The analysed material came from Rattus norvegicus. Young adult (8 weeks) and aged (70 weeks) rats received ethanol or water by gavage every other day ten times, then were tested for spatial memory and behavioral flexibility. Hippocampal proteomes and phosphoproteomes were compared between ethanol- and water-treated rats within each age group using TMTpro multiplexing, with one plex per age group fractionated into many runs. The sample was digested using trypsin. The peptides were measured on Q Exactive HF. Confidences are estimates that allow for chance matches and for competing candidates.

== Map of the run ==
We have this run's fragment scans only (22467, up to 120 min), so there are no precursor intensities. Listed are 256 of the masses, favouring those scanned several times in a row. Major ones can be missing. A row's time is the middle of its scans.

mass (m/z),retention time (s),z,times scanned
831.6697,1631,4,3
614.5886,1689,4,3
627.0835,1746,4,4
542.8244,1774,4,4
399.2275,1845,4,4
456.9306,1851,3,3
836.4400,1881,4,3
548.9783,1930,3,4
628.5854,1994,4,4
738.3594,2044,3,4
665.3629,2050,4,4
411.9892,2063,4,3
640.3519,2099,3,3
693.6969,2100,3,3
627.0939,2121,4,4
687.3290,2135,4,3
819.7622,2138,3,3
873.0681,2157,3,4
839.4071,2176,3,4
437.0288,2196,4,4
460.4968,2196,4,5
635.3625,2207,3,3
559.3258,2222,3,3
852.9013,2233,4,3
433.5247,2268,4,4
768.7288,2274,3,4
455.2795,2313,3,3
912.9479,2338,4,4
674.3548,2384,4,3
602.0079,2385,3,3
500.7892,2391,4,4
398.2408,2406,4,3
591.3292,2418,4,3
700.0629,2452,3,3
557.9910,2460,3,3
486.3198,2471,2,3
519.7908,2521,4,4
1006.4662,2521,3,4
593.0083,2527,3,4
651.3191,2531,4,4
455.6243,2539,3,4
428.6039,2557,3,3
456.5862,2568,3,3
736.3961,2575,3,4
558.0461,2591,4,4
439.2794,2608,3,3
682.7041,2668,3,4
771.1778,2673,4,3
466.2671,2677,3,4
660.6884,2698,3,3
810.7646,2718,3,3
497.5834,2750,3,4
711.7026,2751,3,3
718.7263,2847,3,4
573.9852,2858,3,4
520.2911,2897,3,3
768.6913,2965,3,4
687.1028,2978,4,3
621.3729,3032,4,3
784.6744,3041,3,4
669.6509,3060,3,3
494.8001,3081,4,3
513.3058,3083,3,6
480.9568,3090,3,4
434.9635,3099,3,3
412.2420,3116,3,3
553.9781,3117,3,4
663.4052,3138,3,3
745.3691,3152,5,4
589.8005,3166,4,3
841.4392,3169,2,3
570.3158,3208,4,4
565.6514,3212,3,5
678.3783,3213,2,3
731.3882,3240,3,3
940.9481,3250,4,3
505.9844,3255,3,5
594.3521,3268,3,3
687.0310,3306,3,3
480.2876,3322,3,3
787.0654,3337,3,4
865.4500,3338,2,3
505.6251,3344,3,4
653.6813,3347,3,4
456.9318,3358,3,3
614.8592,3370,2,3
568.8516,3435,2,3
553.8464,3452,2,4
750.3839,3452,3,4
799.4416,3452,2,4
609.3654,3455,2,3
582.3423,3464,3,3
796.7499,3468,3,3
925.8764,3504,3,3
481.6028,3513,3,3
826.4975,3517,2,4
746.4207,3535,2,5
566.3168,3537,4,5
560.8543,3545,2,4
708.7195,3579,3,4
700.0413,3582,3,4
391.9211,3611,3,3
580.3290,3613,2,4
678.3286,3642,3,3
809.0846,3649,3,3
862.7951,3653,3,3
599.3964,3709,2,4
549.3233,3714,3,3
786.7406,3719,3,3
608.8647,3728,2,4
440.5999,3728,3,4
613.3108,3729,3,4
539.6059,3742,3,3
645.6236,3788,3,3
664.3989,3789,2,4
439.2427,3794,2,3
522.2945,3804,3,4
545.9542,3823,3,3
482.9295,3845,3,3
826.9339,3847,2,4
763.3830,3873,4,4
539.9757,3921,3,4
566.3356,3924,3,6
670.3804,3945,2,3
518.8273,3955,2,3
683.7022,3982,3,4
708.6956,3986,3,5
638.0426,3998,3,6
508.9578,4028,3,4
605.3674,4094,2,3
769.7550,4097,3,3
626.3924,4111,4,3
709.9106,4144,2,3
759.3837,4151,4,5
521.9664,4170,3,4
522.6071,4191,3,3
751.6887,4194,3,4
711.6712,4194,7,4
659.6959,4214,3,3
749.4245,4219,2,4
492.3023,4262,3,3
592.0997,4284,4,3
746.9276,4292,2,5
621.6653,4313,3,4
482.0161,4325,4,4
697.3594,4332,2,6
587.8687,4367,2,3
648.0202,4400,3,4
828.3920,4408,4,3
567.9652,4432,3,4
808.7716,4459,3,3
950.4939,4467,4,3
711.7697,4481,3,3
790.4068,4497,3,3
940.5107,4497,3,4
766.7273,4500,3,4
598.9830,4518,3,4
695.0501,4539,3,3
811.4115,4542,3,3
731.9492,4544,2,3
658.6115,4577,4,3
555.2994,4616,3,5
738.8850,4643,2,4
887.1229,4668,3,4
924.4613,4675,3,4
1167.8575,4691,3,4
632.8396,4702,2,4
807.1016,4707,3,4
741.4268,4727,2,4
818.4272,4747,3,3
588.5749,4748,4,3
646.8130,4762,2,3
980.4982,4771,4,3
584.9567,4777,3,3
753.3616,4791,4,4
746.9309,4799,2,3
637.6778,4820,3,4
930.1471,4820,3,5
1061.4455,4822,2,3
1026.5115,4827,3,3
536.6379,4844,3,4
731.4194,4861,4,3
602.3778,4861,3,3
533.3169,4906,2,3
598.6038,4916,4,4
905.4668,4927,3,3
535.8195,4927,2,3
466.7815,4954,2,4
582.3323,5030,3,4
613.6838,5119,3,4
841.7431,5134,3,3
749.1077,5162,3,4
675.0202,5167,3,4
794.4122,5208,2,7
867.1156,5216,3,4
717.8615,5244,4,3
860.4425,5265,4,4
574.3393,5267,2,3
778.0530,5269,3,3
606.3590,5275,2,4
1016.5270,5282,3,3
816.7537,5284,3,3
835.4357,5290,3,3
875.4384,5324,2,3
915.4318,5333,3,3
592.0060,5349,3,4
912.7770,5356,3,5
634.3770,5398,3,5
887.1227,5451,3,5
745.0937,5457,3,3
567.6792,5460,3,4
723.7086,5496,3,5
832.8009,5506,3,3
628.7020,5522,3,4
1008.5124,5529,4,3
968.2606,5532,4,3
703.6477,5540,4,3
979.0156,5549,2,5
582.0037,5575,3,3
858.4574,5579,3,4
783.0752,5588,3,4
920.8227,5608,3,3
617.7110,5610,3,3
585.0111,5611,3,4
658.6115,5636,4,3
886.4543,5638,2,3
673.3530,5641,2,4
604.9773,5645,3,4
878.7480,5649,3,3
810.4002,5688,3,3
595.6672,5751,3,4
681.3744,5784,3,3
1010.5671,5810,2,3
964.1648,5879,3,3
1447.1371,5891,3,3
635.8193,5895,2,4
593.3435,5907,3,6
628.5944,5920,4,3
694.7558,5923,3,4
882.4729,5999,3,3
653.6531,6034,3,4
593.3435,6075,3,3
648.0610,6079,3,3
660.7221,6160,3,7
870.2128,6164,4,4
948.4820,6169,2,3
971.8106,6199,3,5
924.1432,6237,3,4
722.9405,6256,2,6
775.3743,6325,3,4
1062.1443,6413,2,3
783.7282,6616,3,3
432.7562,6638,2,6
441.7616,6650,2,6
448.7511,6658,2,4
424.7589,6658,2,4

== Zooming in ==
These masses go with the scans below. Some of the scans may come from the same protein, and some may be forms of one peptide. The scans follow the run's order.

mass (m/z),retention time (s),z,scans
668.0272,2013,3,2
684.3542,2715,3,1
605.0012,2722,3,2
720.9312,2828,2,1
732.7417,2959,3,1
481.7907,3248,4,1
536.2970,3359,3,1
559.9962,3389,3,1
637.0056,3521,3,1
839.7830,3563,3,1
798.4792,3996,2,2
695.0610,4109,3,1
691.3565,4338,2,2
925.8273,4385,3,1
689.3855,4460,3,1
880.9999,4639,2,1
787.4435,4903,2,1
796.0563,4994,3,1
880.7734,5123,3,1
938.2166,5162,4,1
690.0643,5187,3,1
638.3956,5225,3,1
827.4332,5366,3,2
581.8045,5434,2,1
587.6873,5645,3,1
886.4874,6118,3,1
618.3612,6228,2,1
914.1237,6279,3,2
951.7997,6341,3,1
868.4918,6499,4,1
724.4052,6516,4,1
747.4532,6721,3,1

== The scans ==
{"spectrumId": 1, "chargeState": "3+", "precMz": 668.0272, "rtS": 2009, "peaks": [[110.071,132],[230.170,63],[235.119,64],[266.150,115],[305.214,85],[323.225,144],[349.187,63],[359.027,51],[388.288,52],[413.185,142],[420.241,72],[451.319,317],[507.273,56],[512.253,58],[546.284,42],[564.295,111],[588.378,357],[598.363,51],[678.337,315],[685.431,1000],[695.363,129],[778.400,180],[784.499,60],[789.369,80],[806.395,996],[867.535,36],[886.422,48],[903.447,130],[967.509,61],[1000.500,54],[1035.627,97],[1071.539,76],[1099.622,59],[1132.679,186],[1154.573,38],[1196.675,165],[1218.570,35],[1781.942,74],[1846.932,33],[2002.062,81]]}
Candidates, best first:
- (+304.21)-DSGNQPPAM(+15.99)VPHK(+304.21) | 99%
Protein: Glutathione S-transferase kappa 1 (Gstk1, P24473)
Fragment assignments: imm. H (110.07), int PH (235.12), int PPA (266.15), tag ion (305.21), int PPAM(+15.99) (413.19), b1 (420.24), y1 (451.32), b2 (507.27), int PPAM(+15.99)V (512.25), b3-H2O (546.28), b3 (564.30), y2 (588.38), b4 (678.34), y3 (685.43), a5 (778.40), y4 (784.50), b5-NH3 (789.37), b5 (806.40), y5-CH4SO (867.54), b6-NH3 (886.42), b6 (903.45), b7 (1000.50), y7-CH4SO (1035.63), b8 (1071.54), y7 (1099.62), y8-CH4SO (1132.68), b9-CH4SO (1154.57), y8 (1196.68), b9 (1218.57), precursor (2002.06)

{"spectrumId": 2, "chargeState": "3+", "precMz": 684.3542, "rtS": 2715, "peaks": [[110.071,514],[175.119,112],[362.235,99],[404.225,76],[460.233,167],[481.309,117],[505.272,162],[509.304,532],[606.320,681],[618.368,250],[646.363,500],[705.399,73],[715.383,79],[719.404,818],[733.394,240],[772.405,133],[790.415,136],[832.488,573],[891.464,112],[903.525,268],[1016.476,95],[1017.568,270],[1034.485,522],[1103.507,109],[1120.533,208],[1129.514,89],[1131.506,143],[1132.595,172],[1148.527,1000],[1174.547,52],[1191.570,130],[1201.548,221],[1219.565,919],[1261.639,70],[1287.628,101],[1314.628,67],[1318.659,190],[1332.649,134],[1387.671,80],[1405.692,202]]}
Candidates, best first:
- (+304.21)-GFHSGEDNALITTAASR | 99%
Protein: Dystonin (Dst, A0ABK0LDQ5)
Fragment assignments: imm. H (110.07), y1 (175.12), b1 (362.24), y4 (404.23), b6²⁺ (460.23), a2 (481.31), y5 (505.27), b2 (509.30), y6 (606.32), a3 (618.37), b3 (646.36), a4 (705.40), b4-H2O (715.38), y7 (719.40), b4 (733.39), b5-H2O (772.41), b5 (790.42), y8 (832.49), y9 (903.53), b7-H2O (1016.48), y10 (1017.57), b7 (1034.49), a8 (1120.53), b8-NH3 (1131.51), y11 (1132.60), b8 (1148.53), a9 (1191.57), b9-H2O (1201.55), b9 (1219.57), y12 (1261.64), b10-H2O (1314.63), y13 (1318.66), b10 (1332.65), y14-H2O (1387.67), y14 (1405.69)

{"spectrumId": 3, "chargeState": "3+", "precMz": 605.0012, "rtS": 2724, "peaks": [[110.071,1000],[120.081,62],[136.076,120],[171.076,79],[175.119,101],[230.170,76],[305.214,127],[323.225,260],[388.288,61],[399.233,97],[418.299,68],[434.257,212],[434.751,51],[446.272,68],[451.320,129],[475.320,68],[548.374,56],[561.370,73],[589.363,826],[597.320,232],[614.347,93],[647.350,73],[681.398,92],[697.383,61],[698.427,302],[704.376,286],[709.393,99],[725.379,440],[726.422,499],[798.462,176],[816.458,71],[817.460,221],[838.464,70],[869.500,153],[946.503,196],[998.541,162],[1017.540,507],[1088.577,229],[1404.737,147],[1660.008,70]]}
Candidates, best first:
- (+304.21)-IGNHAAEIGAETIGR | 99%
Protein: Alpha globin (Hba-a3, A0A9K3Y8D0)
Fragment assignments: imm. H (110.07), y1 (175.12), tag ion (305.21), b5²⁺ (399.23), b1 (418.30), b6²⁺ (434.75), y4 (446.27), b2 (475.32), a3 (561.37), b3 (589.36), a4 (698.43), b4-NH3 (709.39), b4 (726.42), y8 (816.46)

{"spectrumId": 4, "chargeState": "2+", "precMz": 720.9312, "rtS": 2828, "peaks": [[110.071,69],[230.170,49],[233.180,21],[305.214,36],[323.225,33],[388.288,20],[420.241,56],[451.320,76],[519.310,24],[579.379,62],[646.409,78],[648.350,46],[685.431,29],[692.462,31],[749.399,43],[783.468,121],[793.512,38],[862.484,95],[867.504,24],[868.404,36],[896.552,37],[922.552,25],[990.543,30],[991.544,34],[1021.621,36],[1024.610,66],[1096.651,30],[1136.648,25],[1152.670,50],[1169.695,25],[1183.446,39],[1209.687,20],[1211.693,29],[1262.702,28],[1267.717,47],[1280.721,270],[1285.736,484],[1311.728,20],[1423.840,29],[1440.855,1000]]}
Candidates, best first:
- (+304.21)-DVETLQK(+304.21) | 99%
Protein: Dystonin (Dst, A0ABK0LDQ5)
Fragment assignments: tag ion (305.21), b1 (420.24), y1 (451.32), b2 (519.31), y2 (579.38), b3 (648.35), y3 (692.46), b4 (749.40), y4 (793.51), b5 (862.48), y5 (922.55), b6 (990.54), b6 13C (991.54), y6 (1021.62), precursor (1440.86)

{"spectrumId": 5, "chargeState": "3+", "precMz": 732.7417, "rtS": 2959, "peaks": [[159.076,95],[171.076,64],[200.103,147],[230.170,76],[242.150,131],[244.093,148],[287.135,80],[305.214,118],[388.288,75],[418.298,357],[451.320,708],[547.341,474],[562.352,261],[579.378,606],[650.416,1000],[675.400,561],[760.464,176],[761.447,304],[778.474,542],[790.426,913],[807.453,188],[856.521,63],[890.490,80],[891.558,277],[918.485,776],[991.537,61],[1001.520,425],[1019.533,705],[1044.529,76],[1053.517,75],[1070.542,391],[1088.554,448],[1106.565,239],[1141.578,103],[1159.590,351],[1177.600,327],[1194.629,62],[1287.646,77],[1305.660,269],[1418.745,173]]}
Candidates, best first:
- (+304.21)-LEQDQTSAQLQAQK(+304.21) | 99%
Protein: Dystonin (Dst, A0ABK0LDQ5)
Fragment assignments: int SA (159.08), int AQ (200.10), int QL (242.15), int QD (244.09), int SAQ (287.14), tag ion (305.21), b1 (418.30), y1 (451.32), b2 (547.34), y2-NH3 (562.35), y2 (579.38), y3 (650.42), b3 (675.40), y4-H2O (760.46), y4-NH3 (761.45), y4 (778.47), b4 (790.43), a5 (890.49), y5 (891.56), b5 (918.49), a6 (991.54), b6-H2O (1001.52), b6 (1019.53), b7-H2O (1088.55), b7 (1106.57), b8-H2O (1159.59), b8 (1177.60), b9-H2O (1287.65), b9 (1305.66), b10 (1418.75)

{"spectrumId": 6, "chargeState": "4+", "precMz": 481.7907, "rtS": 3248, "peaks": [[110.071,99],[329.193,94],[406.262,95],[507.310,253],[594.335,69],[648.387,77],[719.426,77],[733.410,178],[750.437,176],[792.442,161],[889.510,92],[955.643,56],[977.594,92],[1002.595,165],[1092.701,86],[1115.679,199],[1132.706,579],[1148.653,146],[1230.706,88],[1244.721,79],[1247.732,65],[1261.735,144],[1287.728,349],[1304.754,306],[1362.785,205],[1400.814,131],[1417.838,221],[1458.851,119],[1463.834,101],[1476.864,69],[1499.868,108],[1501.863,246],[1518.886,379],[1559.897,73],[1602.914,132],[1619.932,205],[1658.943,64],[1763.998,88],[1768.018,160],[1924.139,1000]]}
Candidates, best first:
- (+304.21)-TTLGDLLRPPARPGR | 99%
Protein: Capping protein regulator and myosin 1 linker 2 (Carmil2, A0A8I6AF10)
Fragment assignments: y3 (329.19), b1 (406.26), b2 (507.31), y7-NH3 (733.41), y7 (750.44), b5 (792.44), y8-NH3 (889.51), y9-NH3 (1002.60), y10-NH3 (1115.68), y10 (1132.71), y11-NH3 (1230.71), y11 (1247.73), y12-NH3 (1287.73), y12 (1304.75), y13-NH3 (1400.81), y13 (1417.84), y14-NH3 (1501.86), y14 (1518.89), precursor (1924.14)

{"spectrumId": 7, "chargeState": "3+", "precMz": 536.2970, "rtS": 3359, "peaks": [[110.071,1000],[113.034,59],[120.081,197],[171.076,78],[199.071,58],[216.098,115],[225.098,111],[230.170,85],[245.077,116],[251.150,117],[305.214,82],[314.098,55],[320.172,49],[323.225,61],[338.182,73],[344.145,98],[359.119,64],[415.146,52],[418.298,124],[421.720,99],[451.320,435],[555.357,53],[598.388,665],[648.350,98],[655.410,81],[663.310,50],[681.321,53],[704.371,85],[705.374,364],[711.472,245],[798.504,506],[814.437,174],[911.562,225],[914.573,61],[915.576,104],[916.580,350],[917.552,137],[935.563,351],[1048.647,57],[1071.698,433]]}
Candidates, best first:
- TNDEVIHSIFK(+304.21) | 99%
Protein: Transportin 3 (Tnpo3, D4AAM0)
Fragment assignments: imm. H (110.07), imm. F (120.08), b2-NH3 (199.07), b2 (216.10), int HS (225.10), int DE (245.08), int IH (251.15), tag ion (305.21), b3-NH3 (314.10), int IHS-H2O (320.17), int IHS (338.18), int DEV (344.15), int NDE (359.12), y1 (451.32), y2 (598.39), y3 (711.47), y4 (798.50), y5-H2O (917.55), y5 (935.56), y6 (1048.65)

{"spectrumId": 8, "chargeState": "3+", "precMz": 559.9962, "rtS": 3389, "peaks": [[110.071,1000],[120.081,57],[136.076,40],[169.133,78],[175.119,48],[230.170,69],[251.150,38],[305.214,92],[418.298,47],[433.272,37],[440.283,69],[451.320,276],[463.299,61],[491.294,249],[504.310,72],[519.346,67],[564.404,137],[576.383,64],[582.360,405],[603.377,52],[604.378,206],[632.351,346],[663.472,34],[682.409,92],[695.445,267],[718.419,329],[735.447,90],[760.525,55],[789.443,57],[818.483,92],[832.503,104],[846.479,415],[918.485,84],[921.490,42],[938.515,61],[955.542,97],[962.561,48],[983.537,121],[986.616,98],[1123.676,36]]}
Candidates, best first:
- (+304.21)-WINQHLMK(+304.21) | 99%
Protein: Dystonin (Dst, A0ABK0LDQ5)
Fragment assignments: imm. H (110.07), int HL (251.15), tag ion (305.21), y1 (451.32), a1 (463.30), b1 (491.29), a2 (576.38), y2 (582.36), b2 (604.38), y3 (695.45), b3 (718.42), a4 (818.48), y4 (832.50), b4 (846.48), a5 (955.54), b5 (983.54)

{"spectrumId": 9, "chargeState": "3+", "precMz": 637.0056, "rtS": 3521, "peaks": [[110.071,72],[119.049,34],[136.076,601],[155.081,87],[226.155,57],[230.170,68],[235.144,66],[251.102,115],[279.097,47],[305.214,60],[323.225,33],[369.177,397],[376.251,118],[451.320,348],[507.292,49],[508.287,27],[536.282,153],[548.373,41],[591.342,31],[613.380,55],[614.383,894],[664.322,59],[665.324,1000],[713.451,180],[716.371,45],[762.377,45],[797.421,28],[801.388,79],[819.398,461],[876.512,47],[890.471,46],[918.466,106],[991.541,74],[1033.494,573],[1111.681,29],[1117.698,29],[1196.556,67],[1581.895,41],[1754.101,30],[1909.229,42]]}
Candidates, best first:
- (+304.21)-AC(+57.02)EPGVDYVYK(+304.21) | 99%
Protein: Complement C3 (C3, P01026)
Fragment assignments: imm. Y (136.08), int PG (155.08), int DY-CO (251.10), int DY (279.10), tag ion (305.21), int PGVD (369.18), b1 (376.25), y1 (451.32), a2 (508.29), b2 (536.28), y2 (614.38), b3 (665.32), y3 (713.45), b4 (762.38), b5-H2O (801.39), b5 (819.40), y4 (876.51), a6 (890.47), b6 (918.47), y5 (991.54), b7 (1033.49), b8 (1196.56)

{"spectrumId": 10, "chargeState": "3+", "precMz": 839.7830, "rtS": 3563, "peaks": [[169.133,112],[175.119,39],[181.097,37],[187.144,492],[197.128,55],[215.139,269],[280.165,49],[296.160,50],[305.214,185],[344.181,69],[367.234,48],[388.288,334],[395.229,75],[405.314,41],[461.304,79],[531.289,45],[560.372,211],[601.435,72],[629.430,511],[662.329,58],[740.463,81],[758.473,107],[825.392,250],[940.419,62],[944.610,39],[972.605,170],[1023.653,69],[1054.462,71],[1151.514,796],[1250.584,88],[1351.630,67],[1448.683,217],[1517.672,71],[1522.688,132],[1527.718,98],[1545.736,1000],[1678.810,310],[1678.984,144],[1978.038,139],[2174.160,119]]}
Candidates, best first:
- TLEPVK(+304.21)PPTVPNDYMTSPAR | 99%
Protein: Abl interactor 1 (Abi1, Q9QZM5)
Fragment assignments: y1 (175.12), a2 (187.14), b2-H2O (197.13), b2 (215.14), int PPT (296.16), tag ion (305.21), b3 (344.18), int PPTV (395.23), y5 (531.29), int PVK(+304.21) (629.43), y6 (662.33), int EPVK(+304.21) (758.47), y7 (825.39), y8 (940.42), a6 (944.61), b6 (972.61), y9 (1054.46), y10 (1151.51), y11 (1250.58), y12 (1351.63), y13 (1448.68), y14-H2O (1527.72), y14 (1545.74), y15 (1978.04), y17 (2174.16)

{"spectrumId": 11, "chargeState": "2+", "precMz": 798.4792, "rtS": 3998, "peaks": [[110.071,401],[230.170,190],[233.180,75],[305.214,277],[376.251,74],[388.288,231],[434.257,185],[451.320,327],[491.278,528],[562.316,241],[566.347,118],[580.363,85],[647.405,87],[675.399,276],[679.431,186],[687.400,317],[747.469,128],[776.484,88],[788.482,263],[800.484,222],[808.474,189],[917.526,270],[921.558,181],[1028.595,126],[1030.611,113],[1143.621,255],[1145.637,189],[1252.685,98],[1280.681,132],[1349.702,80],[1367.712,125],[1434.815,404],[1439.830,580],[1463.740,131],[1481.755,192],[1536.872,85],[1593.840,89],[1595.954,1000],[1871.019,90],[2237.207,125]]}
Candidates, best first:
- (+304.21)-EQIIELDK(+304.21) | 99%
Protein: Dystonin (Dst, A0ABK0LDQ5)
Fragment assignments: tag ion (305.21), b1 (434.26), y1 (451.32), b2 (562.32), y2 (566.35), a3 (647.41), b3 (675.40), y3 (679.43), b4 (788.48), y4 (808.47), b5 (917.53), y5 (921.56), b6 (1030.61), b7 (1145.64), precursor (1595.95)

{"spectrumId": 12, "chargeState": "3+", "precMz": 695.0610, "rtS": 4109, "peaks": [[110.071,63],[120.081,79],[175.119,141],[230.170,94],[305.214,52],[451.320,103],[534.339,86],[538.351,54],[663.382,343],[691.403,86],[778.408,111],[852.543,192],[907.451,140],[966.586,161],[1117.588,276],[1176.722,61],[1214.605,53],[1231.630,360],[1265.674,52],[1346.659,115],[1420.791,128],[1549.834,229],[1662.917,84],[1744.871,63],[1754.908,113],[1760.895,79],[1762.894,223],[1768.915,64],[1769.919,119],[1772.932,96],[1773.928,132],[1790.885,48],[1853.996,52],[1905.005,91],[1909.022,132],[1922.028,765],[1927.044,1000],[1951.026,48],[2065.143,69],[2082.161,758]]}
Candidates, best first:
- (+304.21)-K(+304.21)DNPIEDELVFR | 99%
Protein: RING-type E3 ubiquitin transferase (Trim3, G3V8D6)
Fragment assignments: imm. F (120.08), y1 (175.12), tag ion (305.21), y4 (534.34), y5 (663.38), y6 (778.41), b2 (852.54), y7 (907.45), b3 (966.59), y9 (1117.59), b5 (1176.72), y10-NH3 (1214.61), y10 (1231.63), y11 (1346.66), b7 (1420.79), b8 (1549.83), b9 (1662.92)

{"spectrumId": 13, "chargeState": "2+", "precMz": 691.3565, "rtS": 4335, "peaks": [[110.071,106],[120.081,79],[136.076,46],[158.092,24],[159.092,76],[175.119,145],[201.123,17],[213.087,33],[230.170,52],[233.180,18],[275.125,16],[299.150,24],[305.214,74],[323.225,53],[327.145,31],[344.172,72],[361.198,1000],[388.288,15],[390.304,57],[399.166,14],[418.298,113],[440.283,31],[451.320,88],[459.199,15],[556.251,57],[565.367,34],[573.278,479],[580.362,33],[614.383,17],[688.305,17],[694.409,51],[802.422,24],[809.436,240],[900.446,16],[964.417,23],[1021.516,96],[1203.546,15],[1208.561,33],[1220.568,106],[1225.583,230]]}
Candidates, best first:
- (+304.21)-IFEDPDWR | 99%
Protein: HID1 domain containing (Hid1, D4A0C3)
Fragment assignments: imm. F (120.08), y1-NH3 (158.09), imm. W (159.09), y1 (175.12), int DP (213.09), tag ion (305.21), y2-NH3 (344.17), y2 (361.20), a1 (390.30), int PDW (399.17), b1 (418.30), y3-NH3 (459.20), y4-NH3 (556.25), b2 (565.37), y4 (573.28), y5 (688.31), b3 (694.41), b4 (809.44), y7 (964.42), b6 (1021.52)

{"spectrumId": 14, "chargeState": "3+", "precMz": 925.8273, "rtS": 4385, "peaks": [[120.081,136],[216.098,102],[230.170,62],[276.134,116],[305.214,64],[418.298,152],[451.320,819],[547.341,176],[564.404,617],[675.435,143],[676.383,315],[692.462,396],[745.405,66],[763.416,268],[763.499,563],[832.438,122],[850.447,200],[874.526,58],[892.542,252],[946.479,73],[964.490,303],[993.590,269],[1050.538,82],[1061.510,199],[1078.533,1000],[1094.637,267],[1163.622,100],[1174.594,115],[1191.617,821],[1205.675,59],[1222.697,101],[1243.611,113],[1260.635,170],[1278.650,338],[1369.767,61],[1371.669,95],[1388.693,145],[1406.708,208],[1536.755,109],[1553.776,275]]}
Candidates, best first:
- (+304.21)-LEESSNNLSQFQTTEAQLK(+304.21) | 99%
Protein: Dystonin (Dst, A0ABK0LDQ5)
Fragment assignments: imm. F (120.08), int SQ (216.10), int QF (276.13), tag ion (305.21), b1 (418.30), y1 (451.32), b2 (547.34), y2 (564.40), y3-NH3 (675.44), b3 (676.38), y3 (692.46), b4-H2O (745.41), b4 (763.42), y4 (763.50), b5-H2O (832.44), b5 (850.45), y5-H2O (874.53), y5 (892.54), b6-H2O (946.48), b6 (964.49), y6 (993.59), a7 (1050.54), b7-NH3 (1061.51), b7 (1078.53), y7 (1094.64), a8 (1163.62), b8-NH3 (1174.59), b8 (1191.62), y8-NH3 (1205.68), y8 (1222.70), b9-H2O (1260.64), b9 (1278.65), y9 (1369.77), b10-H2O (1388.69), b10 (1406.71), b11-NH3 (1536.76), b11 (1553.78)

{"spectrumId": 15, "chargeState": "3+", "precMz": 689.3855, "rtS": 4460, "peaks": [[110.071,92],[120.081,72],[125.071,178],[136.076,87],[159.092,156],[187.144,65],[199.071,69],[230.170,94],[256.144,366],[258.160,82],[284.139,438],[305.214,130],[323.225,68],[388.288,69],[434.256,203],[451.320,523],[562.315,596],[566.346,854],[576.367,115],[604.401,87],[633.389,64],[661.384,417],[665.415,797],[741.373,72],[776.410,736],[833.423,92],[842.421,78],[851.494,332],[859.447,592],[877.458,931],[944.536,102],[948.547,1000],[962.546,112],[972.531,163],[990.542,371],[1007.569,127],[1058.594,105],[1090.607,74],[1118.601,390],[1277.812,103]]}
Candidates, best first:
- (+304.21)-EQVDTLQPWVDK(+304.21) | 99%
Protein: Dystonin (Dst, A0ABK0LDQ5)
Fragment assignments: imm. W (159.09), int PW-CO (256.14), int PW (284.14), tag ion (305.21), b1 (434.26), y1 (451.32), b2 (562.32), y2 (566.35), a3 (633.39), b3 (661.38), y3 (665.42), b4 (776.41), y4 (851.49), b5-H2O (859.45), b5 (877.46), y5 (948.55), a6 (962.55), b6-H2O (972.53), b6 (990.54), y6-H2O (1058.59), a7 (1090.61), b7 (1118.60)

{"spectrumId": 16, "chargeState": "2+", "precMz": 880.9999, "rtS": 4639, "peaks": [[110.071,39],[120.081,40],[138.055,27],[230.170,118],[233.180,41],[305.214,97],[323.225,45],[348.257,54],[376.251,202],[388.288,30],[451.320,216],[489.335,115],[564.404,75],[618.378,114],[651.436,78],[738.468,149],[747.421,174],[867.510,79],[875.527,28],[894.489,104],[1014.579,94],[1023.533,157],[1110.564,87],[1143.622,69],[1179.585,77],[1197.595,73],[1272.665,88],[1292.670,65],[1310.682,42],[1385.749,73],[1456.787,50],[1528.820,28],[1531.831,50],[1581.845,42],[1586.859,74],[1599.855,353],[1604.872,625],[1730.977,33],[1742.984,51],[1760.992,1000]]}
Candidates, best first:
- (+304.21)-AIEEFESSLK(+304.21) | 99%
Protein: Dystonin (Dst, A0ABK0LDQ5)
Fragment assignments: imm. F (120.08), tag ion (305.21), a1 (348.26), b1 (376.25), y1 (451.32), b2 (489.34), y2 (564.40), b3 (618.38), y3 (651.44), y4 (738.47), b4 (747.42), y5 (867.51), b5 (894.49), y6 (1014.58), b6 (1023.53), b7 (1110.56), y7 (1143.62), b8-H2O (1179.59), b8 (1197.60), y8 (1272.67), b9-H2O (1292.67), b9 (1310.68), y9 (1385.75), precursor (1760.99)

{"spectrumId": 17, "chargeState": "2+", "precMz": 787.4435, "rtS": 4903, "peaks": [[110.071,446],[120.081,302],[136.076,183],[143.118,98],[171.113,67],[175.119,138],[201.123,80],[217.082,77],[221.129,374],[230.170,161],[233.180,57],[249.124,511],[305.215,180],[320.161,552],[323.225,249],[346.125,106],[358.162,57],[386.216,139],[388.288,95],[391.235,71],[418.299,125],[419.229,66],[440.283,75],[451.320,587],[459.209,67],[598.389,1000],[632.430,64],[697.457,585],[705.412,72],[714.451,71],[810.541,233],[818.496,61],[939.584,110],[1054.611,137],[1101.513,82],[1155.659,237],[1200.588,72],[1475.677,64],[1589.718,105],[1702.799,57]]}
Candidates, best first:
- TFAVTDELVFK(+304.21) | 99%
Protein: Coiled-coil domain-containing protein 22 (Ccdc22, P86182)
Fragment assignments: imm. F (120.08), int AV-CO (143.12), int AV (171.11), int VT (201.12), int TD (217.08), a2 (221.13), b2 (249.12), tag ion (305.22), b3 (320.16), int TDE (346.13), int DEL (358.16), a4 (391.24), b4 (419.23), y1 (451.32), int TDEL (459.21), y2 (598.39), y3 (697.46), y4 (810.54), y5 (939.58), y6 (1054.61), y7 (1155.66)

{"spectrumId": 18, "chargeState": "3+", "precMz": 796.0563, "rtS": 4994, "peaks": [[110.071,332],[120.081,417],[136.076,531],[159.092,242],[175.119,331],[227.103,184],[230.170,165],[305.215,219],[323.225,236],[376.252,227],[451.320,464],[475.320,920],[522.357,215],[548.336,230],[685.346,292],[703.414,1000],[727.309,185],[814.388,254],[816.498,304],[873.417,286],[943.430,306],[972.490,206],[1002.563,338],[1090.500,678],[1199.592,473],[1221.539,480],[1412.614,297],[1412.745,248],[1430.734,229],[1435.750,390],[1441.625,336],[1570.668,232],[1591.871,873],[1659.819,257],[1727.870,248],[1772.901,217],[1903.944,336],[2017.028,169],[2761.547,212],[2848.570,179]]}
Candidates, best first:
- (+304.21)-AVPMIEGYMFEEHEMIR | 99%
Protein: Protein unc-45 homolog A (Unc45a, Q32PZ3)
Fragment assignments: imm. H (110.07), imm. F (120.08), imm. Y (136.08), y1 (175.12), tag ion (305.22), b1 (376.25), b2 (475.32), y5 (685.35), b4 (703.41), y6 (814.39), b5 (816.50), y7 (943.43), b7 (1002.56), y8 (1090.50), y9 (1221.54), y11 (1441.63), y12 (1570.67)

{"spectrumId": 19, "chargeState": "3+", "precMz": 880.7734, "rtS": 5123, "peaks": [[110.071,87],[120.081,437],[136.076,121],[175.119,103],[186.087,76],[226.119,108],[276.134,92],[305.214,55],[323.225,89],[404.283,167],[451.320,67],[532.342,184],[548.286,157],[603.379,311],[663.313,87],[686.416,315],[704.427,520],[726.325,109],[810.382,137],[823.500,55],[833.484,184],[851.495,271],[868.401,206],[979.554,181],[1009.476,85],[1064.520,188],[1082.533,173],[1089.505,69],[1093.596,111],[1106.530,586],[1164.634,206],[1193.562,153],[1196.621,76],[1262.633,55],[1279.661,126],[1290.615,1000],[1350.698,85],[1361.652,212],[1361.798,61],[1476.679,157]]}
Candidates, best first:
- (+304.21)-VQATFQNADAPSPQAFDEMLR | 99%
Protein: F-box only protein 31 (Fbxo31, B2RYN2)
Fragment assignments: imm. F (120.08), y1 (175.12), int NA (186.09), int PQ (226.12), int FQ (276.13), tag ion (305.21), b1 (404.28), b2 (532.34), y4 (548.29), b3 (603.38), y5 (663.31), b4-H2O (686.42), b4 (704.43), y6 (810.38), a5 (823.50), b5-H2O (833.48), b5 (851.50), b6 (979.55), y8 (1009.48), y9-NH3 (1089.51), b7 (1093.60), y9 (1106.53), b8 (1164.63), y10 (1193.56), b9-NH3 (1262.63), b9 (1279.66), y11 (1290.62), b10 (1350.70), y12 (1361.65), y13 (1476.68)

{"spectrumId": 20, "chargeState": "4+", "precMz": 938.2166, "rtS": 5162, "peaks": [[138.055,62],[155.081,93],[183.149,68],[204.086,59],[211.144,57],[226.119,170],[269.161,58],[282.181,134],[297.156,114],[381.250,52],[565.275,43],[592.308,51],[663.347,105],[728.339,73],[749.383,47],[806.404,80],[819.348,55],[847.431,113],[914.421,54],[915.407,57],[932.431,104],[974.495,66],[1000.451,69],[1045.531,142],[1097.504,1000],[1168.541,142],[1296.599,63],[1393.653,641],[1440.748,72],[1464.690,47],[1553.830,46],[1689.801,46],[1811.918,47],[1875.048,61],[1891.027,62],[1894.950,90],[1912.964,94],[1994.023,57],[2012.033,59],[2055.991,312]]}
Candidates, best first:
- ENSGSSSIGIPIAVPTPSPPTAGPAAPGAAPGSQYGTMTR | 90%
Protein: Abl interactor 1 (Abi1, Q9QZM5)
Fragment assignments: int GP (155.08), int IP-CO (183.15), int IP (211.14), int AGP (226.12), int PIA (282.18), int AGPA (297.16), int IGIP (381.25), y5 (565.28), y6 (728.34), b9 (819.35), b10-H2O (914.42), b10-NH3 (915.41), b10 (932.43), y9 (1000.45), y10 (1097.50), y11 (1168.54), y13 (1296.60), y14 (1393.65), y15 (1464.69), y18 (1689.80), y22 (2055.99)

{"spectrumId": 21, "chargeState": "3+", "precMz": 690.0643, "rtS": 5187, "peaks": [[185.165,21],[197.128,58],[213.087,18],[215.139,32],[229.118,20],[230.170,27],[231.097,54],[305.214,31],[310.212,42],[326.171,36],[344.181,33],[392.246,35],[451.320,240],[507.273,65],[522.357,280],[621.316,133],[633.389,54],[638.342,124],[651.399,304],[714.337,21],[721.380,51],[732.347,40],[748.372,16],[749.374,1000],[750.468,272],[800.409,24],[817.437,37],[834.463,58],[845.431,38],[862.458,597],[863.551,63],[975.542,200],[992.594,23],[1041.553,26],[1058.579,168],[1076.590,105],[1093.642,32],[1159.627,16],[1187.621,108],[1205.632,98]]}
Candidates, best first:
- (+304.21)-SDNQILTEIVEAK(+304.21) | 99%
Protein: Protein O-GlcNAcase (Oga, Q8VIJ5)
Fragment assignments: int LT-H2O (197.13), int TE-H2O (213.09), int LT (215.14), int VE (229.12), int TE (231.10), tag ion (305.21), int LTE-H2O (326.17), int LTE (344.18), b1 (392.25), y1 (451.32), b2 (507.27), y2 (522.36), b3 (621.32), y3-H2O (633.39), y3 (651.40), a4 (721.38), b4-NH3 (732.35), b4 (749.37), y4 (750.47), a5 (834.46), b5-NH3 (845.43), b5 (862.46), y5 (863.55), b6 (975.54), y6 (992.59), b7-H2O (1058.58), b7 (1076.59), y7 (1093.64), b8-H2O (1187.62), b8 (1205.63)

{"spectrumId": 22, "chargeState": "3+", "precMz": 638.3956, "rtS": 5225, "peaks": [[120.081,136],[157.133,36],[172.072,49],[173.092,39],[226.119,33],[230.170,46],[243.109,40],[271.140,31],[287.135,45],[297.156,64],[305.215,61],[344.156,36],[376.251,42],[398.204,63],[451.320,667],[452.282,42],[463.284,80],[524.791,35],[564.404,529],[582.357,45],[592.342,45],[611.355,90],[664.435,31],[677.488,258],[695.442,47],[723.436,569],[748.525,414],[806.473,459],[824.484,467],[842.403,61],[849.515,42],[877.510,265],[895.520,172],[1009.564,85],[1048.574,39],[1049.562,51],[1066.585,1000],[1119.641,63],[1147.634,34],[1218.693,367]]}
Candidates, best first:
- (+304.21)-ASFITANGVALLK(+304.21) | 99%
Protein: Protein unc-45 homolog A (Unc45a, Q32PZ3)
Fragment assignments: imm. F (120.08), int NG (172.07), int TA (173.09), int ANG (243.11), int NGV (271.14), int TAN (287.14), tag ion (305.22), int TANG (344.16), b1 (376.25), y1 (451.32), b2 (463.28), y2 (564.40), a3 (582.36), b3-H2O (592.34), y3 (677.49), a4 (695.44), b4 (723.44), y4 (748.53), b5-H2O (806.47), b5 (824.48), b6-H2O (877.51), b6 (895.52), b7 (1009.56), b8-H2O (1048.57), b8-NH3 (1049.56), b8 (1066.59), b9-H2O (1147.63)

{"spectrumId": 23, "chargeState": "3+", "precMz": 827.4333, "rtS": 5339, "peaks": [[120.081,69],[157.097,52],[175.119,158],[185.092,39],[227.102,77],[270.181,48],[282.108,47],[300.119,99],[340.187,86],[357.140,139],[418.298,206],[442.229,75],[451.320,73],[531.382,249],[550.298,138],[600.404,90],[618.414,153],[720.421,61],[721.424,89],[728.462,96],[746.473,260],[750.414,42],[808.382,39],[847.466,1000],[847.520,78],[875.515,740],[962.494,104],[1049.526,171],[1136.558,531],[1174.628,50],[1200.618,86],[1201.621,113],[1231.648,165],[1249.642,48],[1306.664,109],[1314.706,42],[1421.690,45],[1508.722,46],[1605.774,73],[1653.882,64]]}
Candidates, best first:
- (+304.21)-LLSQEPSN(+0.98)GISSDPTVFLDR | 99%
Protein: Transportin 3 (Tnpo3, D4AAM0)
Fragment assignments: imm. F (120.08), int PS-CO (157.10), y1 (175.12), int PS (185.09), int EP (227.10), int PSN(+0.98)-H2O (282.11), int PSN(+0.98) (300.12), int PSN(+0.98)G (357.14), b1 (418.30), b2 (531.38), y4 (550.30), b3-H2O (600.40), b3 (618.41), b4-H2O (728.46), b4 (746.47), y6 (750.41), y7 (847.47), a5 (847.52), b5 (875.52), y8 (962.49), y9 (1049.53), y10 (1136.56), b8 (1174.63), b9 (1231.65), y11 (1249.64), y12 (1306.66), y13 (1421.69), y14 (1508.72), y15 (1605.77)

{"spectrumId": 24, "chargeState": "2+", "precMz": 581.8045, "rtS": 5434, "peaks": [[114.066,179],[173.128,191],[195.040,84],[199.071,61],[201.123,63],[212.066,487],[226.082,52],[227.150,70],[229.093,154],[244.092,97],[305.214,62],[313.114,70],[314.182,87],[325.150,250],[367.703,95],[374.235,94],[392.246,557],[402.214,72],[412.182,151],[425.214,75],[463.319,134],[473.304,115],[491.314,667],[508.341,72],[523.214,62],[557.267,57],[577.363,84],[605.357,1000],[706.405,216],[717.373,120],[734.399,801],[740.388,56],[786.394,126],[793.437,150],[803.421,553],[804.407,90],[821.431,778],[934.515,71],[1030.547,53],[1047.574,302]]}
Candidates, best first:
- DGPAAQDGK(+304.21) | 25%
Protein: Membrane-associated guanylate kinase, WW and PDZ domain-containing protein 2 (Magi2, O88382) (or a close relative), if the peptide is right
Fragment assignments: tag ion (305.21), y4-NH3²⁺ (367.70), b5 (412.18), y2-NH3 (491.31), y2 (508.34), b6-NH3 (523.21), y3-H2O (605.36), y4-NH3 (734.40), y8-NH3 (1030.55), y8 (1047.57)

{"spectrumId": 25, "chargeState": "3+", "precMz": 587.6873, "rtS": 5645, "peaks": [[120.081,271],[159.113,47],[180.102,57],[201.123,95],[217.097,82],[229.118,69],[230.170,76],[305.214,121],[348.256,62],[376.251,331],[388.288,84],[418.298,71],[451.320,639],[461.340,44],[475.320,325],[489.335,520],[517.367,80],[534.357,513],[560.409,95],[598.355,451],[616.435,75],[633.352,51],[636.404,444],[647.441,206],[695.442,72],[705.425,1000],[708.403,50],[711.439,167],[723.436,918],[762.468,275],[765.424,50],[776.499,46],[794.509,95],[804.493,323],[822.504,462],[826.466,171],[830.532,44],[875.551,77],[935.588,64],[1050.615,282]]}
Candidates, best first:
- (+304.21)-AIFSVLDLM(+15.99)K(+304.21) | 99%
Protein: T-complex 11 like 1 (Tcp11l1, A0A8I5ZPS2)
Fragment assignments: imm. F (120.08), int LD-CO (201.12), int LD (229.12), tag ion (305.21), a1 (348.26), b1 (376.25), y1 (451.32), a2 (461.34), b2 (489.34), y2-CH4SO (534.36), y2 (598.36), b3 (636.40), y3-CH4SO (647.44), a4 (695.44), b4-H2O (705.43), y3 (711.44), b4 (723.44), y4-CH4SO (762.47), a5 (794.51), b5-H2O (804.49), b5 (822.50), y4 (826.47), y5-CH4SO (875.55), b6 (935.59), b7 (1050.62)

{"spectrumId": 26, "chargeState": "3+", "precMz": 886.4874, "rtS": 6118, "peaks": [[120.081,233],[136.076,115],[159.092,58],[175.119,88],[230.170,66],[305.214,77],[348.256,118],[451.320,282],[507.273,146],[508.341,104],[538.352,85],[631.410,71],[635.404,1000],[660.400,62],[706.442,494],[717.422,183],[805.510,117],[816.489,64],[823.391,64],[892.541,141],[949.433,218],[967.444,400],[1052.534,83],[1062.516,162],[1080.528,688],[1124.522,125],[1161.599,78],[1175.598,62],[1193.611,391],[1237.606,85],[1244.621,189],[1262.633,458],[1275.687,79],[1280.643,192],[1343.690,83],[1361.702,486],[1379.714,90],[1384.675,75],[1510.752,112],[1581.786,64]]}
Candidates, best first:
- (+304.21)-DSW(+15.99)NSGIISVMAALSVAPSK(+304.21) | 99%
Protein: MICOS complex subunit MIC13 (Micos13, M0R719)
Fragment assignments: imm. W (159.09), tag ion (305.21), y1 (451.32), b2 (507.27), y2 (538.35), y3 (635.40), y4 (706.44), y5 (805.51), b4 (823.39), y6 (892.54), b6-H2O (949.43), b6 (967.44), a7 (1052.53), b7-H2O (1062.52), b7 (1080.53), b8-H2O (1175.60), b8 (1193.61), b9-H2O (1262.63), b9 (1280.64), b10-H2O (1361.70), b10 (1379.71), b11 (1510.75), b12 (1581.79)

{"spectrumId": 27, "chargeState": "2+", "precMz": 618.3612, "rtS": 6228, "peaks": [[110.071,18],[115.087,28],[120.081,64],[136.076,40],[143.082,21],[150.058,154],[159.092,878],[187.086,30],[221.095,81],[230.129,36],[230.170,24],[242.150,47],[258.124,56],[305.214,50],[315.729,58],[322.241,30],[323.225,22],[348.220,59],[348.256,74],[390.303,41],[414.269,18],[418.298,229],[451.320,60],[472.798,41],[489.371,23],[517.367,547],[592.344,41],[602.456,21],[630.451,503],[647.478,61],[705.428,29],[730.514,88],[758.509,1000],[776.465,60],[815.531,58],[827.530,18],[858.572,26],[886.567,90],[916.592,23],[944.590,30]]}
Candidates, best first:
- (+304.21)-LVLQWAAM | 99%
Protein: Rap guanine nucleotide exchange factor 4 (Rapgef4, D3KR63)
Fragment assignments: int AA-CO (115.09), int AA (143.08), y1 (150.06), imm. W (159.09), y2 (221.10), int WA-CO (230.13), int LQ (242.15), int WA (258.12), tag ion (305.21), a1 (390.30), b1 (418.30), a2 (489.37), b2 (517.37), a3 (602.46), b3 (630.45), a4 (730.51), b4 (758.51), a5 (916.59), b5 (944.59)

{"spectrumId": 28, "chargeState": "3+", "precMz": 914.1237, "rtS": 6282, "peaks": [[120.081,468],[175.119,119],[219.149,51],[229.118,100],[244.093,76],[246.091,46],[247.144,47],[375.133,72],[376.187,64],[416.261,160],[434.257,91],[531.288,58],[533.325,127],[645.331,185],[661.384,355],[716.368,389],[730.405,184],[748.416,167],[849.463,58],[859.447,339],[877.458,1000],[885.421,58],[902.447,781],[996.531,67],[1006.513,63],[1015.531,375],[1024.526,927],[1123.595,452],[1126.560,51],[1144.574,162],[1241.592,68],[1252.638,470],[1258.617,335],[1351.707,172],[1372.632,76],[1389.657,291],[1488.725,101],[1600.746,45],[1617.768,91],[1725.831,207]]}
Candidates, best first:
- (+304.21)-EVQSEFVEVMNEIWANDQIR | 99%
Protein: Trifunctional enzyme subunit alpha, mitochondrial (Hadha, Q64428)
Fragment assignments: imm. F (120.08), y1 (175.12), int FV-CO (219.15), int VE (229.12), int NE (244.09), int MN (246.09), int FV (247.14), int MNE (375.13), int EFV (376.19), y3 (416.26), b1 (434.26), y4 (531.29), b2 (533.33), y5 (645.33), b3 (661.38), y6 (716.37), b4-H2O (730.41), b4 (748.42), a5 (849.46), b5-H2O (859.45), b5 (877.46), y7-NH3 (885.42), y7 (902.45), a6 (996.53), b6-H2O (1006.51), y8 (1015.53), b6 (1024.53), b7 (1123.60), y9-H2O (1126.56), y9 (1144.57), y10-NH3 (1241.59), b8 (1252.64), y10 (1258.62), b9 (1351.71), y11-NH3 (1372.63), y11 (1389.66), y12 (1488.73), y13-NH3 (1600.75), y13 (1617.77), b12 (1725.83)

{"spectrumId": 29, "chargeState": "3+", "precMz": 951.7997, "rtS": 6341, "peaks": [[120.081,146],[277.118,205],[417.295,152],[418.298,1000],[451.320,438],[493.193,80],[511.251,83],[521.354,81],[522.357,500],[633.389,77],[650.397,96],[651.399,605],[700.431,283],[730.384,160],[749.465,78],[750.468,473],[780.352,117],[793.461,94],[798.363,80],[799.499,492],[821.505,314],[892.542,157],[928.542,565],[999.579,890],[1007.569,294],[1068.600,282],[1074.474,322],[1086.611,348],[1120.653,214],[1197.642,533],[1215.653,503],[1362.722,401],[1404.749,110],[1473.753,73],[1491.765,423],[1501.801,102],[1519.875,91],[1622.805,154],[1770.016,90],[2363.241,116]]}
Candidates, best first: none found
A peptide near this m/z would explain some peaks: (+304.21)-IPGQVEASEFEMILDAAVEAK(+304.21) (3+), giving y1 (451.32), y2 (522.36), y3 (651.40), b4 (700.43), y4 (750.47), b5 (799.50), y5 (821.51), y6 (892.54), b6 (928.54), b7 (999.58), y7 (1007.57), b8 (1086.61), y8 (1120.65), b9 (1215.65), b10 (1362.72), b11 (1491.77), b12 (1622.81)

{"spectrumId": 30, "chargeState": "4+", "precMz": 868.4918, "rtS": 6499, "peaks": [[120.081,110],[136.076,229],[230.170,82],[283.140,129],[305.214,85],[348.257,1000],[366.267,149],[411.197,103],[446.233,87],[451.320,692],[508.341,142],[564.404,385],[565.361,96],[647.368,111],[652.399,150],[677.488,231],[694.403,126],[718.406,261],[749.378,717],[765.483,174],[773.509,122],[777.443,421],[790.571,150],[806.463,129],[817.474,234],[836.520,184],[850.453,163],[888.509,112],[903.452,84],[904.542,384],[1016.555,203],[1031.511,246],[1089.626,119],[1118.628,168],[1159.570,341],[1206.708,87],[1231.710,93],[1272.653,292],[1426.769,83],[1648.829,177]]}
Candidates, best first:
- (+304.21)-WEEPGQQLYNVEATSYALLALLLLK(+304.21) | 90%
Protein: Complement C3 (C3, P01026)
Fragment assignments: imm. Y (136.08), int PGQ (283.14), tag ion (305.21), int PGQQ (411.20), y1 (451.32), y2 (564.40), y3 (677.49), b3 (749.38), y4 (790.57), b5 (903.45), b6 (1031.51), b7 (1159.57), b8 (1272.65), b11 (1648.83)

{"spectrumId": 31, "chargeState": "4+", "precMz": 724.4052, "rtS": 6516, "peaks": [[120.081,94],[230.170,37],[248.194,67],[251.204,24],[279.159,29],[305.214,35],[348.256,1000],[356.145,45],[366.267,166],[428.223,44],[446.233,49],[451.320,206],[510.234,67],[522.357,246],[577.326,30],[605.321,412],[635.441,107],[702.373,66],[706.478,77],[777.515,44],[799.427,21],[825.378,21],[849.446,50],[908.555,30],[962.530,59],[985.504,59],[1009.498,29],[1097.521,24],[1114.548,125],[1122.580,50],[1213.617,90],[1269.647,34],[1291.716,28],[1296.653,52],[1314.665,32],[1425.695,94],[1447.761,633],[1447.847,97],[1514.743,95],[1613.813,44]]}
Candidates, best first:
- (+304.21)-EGNPPWEVTEAVLFIMAAIAK(+304.21) | 99%
Protein: Transportin 3 (Tnpo3, D4AAM0)
Fragment assignments: imm. F (120.08), tag ion (305.21), y1 (451.32), int PPWE (510.23), y2 (522.36), a3 (577.33), b3 (605.32), y3 (635.44), b4 (702.37), y4 (706.48), y5 (777.52), b5 (799.43), y6 (908.56), b6 (985.50), b7-NH3 (1097.52), b7 (1114.55), b8 (1213.62), b9-H2O (1296.65), b9 (1314.67), b10-H2O (1425.70), b11 (1514.74), b12 (1613.81)

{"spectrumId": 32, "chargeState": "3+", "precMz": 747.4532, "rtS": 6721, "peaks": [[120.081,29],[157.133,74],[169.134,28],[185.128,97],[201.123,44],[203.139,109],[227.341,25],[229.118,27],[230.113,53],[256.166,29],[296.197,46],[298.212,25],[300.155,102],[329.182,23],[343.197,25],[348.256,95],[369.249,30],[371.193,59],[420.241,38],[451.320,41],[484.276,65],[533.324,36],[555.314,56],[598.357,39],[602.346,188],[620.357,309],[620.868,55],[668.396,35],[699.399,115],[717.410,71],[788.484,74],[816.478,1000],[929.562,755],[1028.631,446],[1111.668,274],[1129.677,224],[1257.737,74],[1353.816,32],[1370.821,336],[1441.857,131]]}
Candidates, best first:
- (+304.21)-DLSPVIVTQLALAIADLAL | 99%
Protein: Transportin 3 (Tnpo3, D4AAM0)
Fragment assignments: y2-H2O (185.13), int LS (201.12), y2 (203.14), int DL (229.12), int TQ (230.11), int ALA (256.17), y3-H2O (298.21), int IAD (300.16), int VTQ (329.18), int TQL (343.20), int LALA (369.25), int AIAD (371.19), b1 (420.24), y5-H2O (484.28), b2 (533.32), b3-H2O (602.35), b3 (620.36), y7-H2O (668.40), b4-H2O (699.40), b4 (717.41), a5 (788.48), b5 (816.48), b6 (929.56), b7 (1028.63), y11 (1111.67), b8 (1129.68), b9 (1257.74), b10 (1370.82), b11 (1441.86)

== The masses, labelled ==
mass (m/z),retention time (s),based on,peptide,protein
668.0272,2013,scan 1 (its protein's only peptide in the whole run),(+304.21)-DSGNQPPAM(+15.99)VPHK(+304.21),Gstk1 (rests on one peptide)
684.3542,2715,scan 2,(+304.21)-GFHSGEDNALITTAASR,Dst
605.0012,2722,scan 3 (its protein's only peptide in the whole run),(+304.21)-IGNHAAEIGAETIGR,Hba-a3 (rests on one peptide)
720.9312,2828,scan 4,(+304.21)-DVETLQK(+304.21),Dst
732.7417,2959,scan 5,(+304.21)-LEQDQTSAQLQAQK(+304.21),Dst
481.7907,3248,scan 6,(+304.21)-TTLGDLLRPPARPGR,Carmil2
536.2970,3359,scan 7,TNDEVIHSIFK(+304.21),Tnpo3
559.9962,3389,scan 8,(+304.21)-WINQHLMK(+304.21),Dst
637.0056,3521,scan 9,(+304.21)-AC(+57.02)EPGVDYVYK(+304.21),C3
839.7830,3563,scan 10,TLEPVK(+304.21)PPTVPNDYMTSPAR,Abi1
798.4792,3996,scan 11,(+304.21)-EQIIELDK(+304.21),Dst
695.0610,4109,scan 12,(+304.21)-K(+304.21)DNPIEDELVFR,Trim3
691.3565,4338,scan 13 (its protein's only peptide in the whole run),(+304.21)-IFEDPDWR,Hid1 (rests on one peptide)
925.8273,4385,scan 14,(+304.21)-LEESSNNLSQFQTTEAQLK(+304.21),Dst
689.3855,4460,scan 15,(+304.21)-EQVDTLQPWVDK(+304.21),Dst
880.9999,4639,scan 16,(+304.21)-AIEEFESSLK(+304.21),Dst
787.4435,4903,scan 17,TFAVTDELVFK(+304.21),Ccdc22
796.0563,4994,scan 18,(+304.21)-AVPMIEGYMFEEHEMIR,Unc45a
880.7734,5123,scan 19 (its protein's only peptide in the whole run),(+304.21)-VQATFQNADAPSPQAFDEMLR,Fbxo31 (rests on one peptide)
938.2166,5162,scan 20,ENSGSSSIGIPIAVPTPSPPTAGPAAPGAAPGSQYGTMTR,Abi1
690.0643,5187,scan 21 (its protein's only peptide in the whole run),(+304.21)-SDNQILTEIVEAK(+304.21),Oga (rests on one peptide)
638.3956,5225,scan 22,(+304.21)-ASFITANGVALLK(+304.21),Unc45a
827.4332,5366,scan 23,(+304.21)-LLSQEPSN(+0.98)GISSDPTVFLDR,Tnpo3
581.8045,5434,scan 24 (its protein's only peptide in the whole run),DGPAAQDGK(+304.21) (only a guess),"Magi2 (or a close relative), if the peptide is right (rests on one peptide)"
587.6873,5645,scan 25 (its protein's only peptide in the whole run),(+304.21)-AIFSVLDLM(+15.99)K(+304.21),Tcp11l1 (rests on one peptide)
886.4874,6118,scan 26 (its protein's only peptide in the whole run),(+304.21)-DSW(+15.99)NSGIISVMAALSVAPSK(+304.21),Micos13 (rests on one peptide)
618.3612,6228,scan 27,(+304.21)-LVLQWAAM,Rapgef4
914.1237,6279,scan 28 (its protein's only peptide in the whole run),(+304.21)-EVQSEFVEVMNEIWANDQIR,Hadha (rests on one peptide)
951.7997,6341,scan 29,unknown,-
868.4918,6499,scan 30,(+304.21)-WEEPGQQLYNVEATSYALLALLLLK(+304.21),C3
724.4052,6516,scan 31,(+304.21)-EGNPPWEVTEAVLFIMAAIAK(+304.21),Tnpo3
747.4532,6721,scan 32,(+304.21)-DLSPVIVTQLALAIADLAL,Tnpo3

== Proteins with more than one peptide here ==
- Scans 2, 4, 5, 8, 11, 14, 15 and 16: 8 peptides of Dystonin (Dst, A0ABK0LDQ5). These scans cover residues 222-229, 825-834, 4714-4732, 5056-5067, 5297-5303, 5953-5966, 6744-6751 and 7569-7585 of its 7678 residues.
- Scans 7, 23, 31 and 32: 4 peptides of Transportin 3 (Tnpo3, D4AAM0). These scans cover residues 99-117, 356-366, 429-449 and 595-614 of its 923 residues.
- Scans 9 and 30: 2 peptides of Complement C3 (C3, P01026). These scans cover residues 1220-1244 and 1536-1546 of its 1663 residues.
- Scans 10 and 20: 2 peptides of Abl interactor 1 (Abi1, Q9QZM5). These scans cover residues 195-214 and 245-284 of its 476 residues.
- Scans 18 and 22: 2 peptides of Protein unc-45 homolog A (Unc45a, Q32PZ3). These scans cover residues 471-483 and 776-792 of its 944 residues.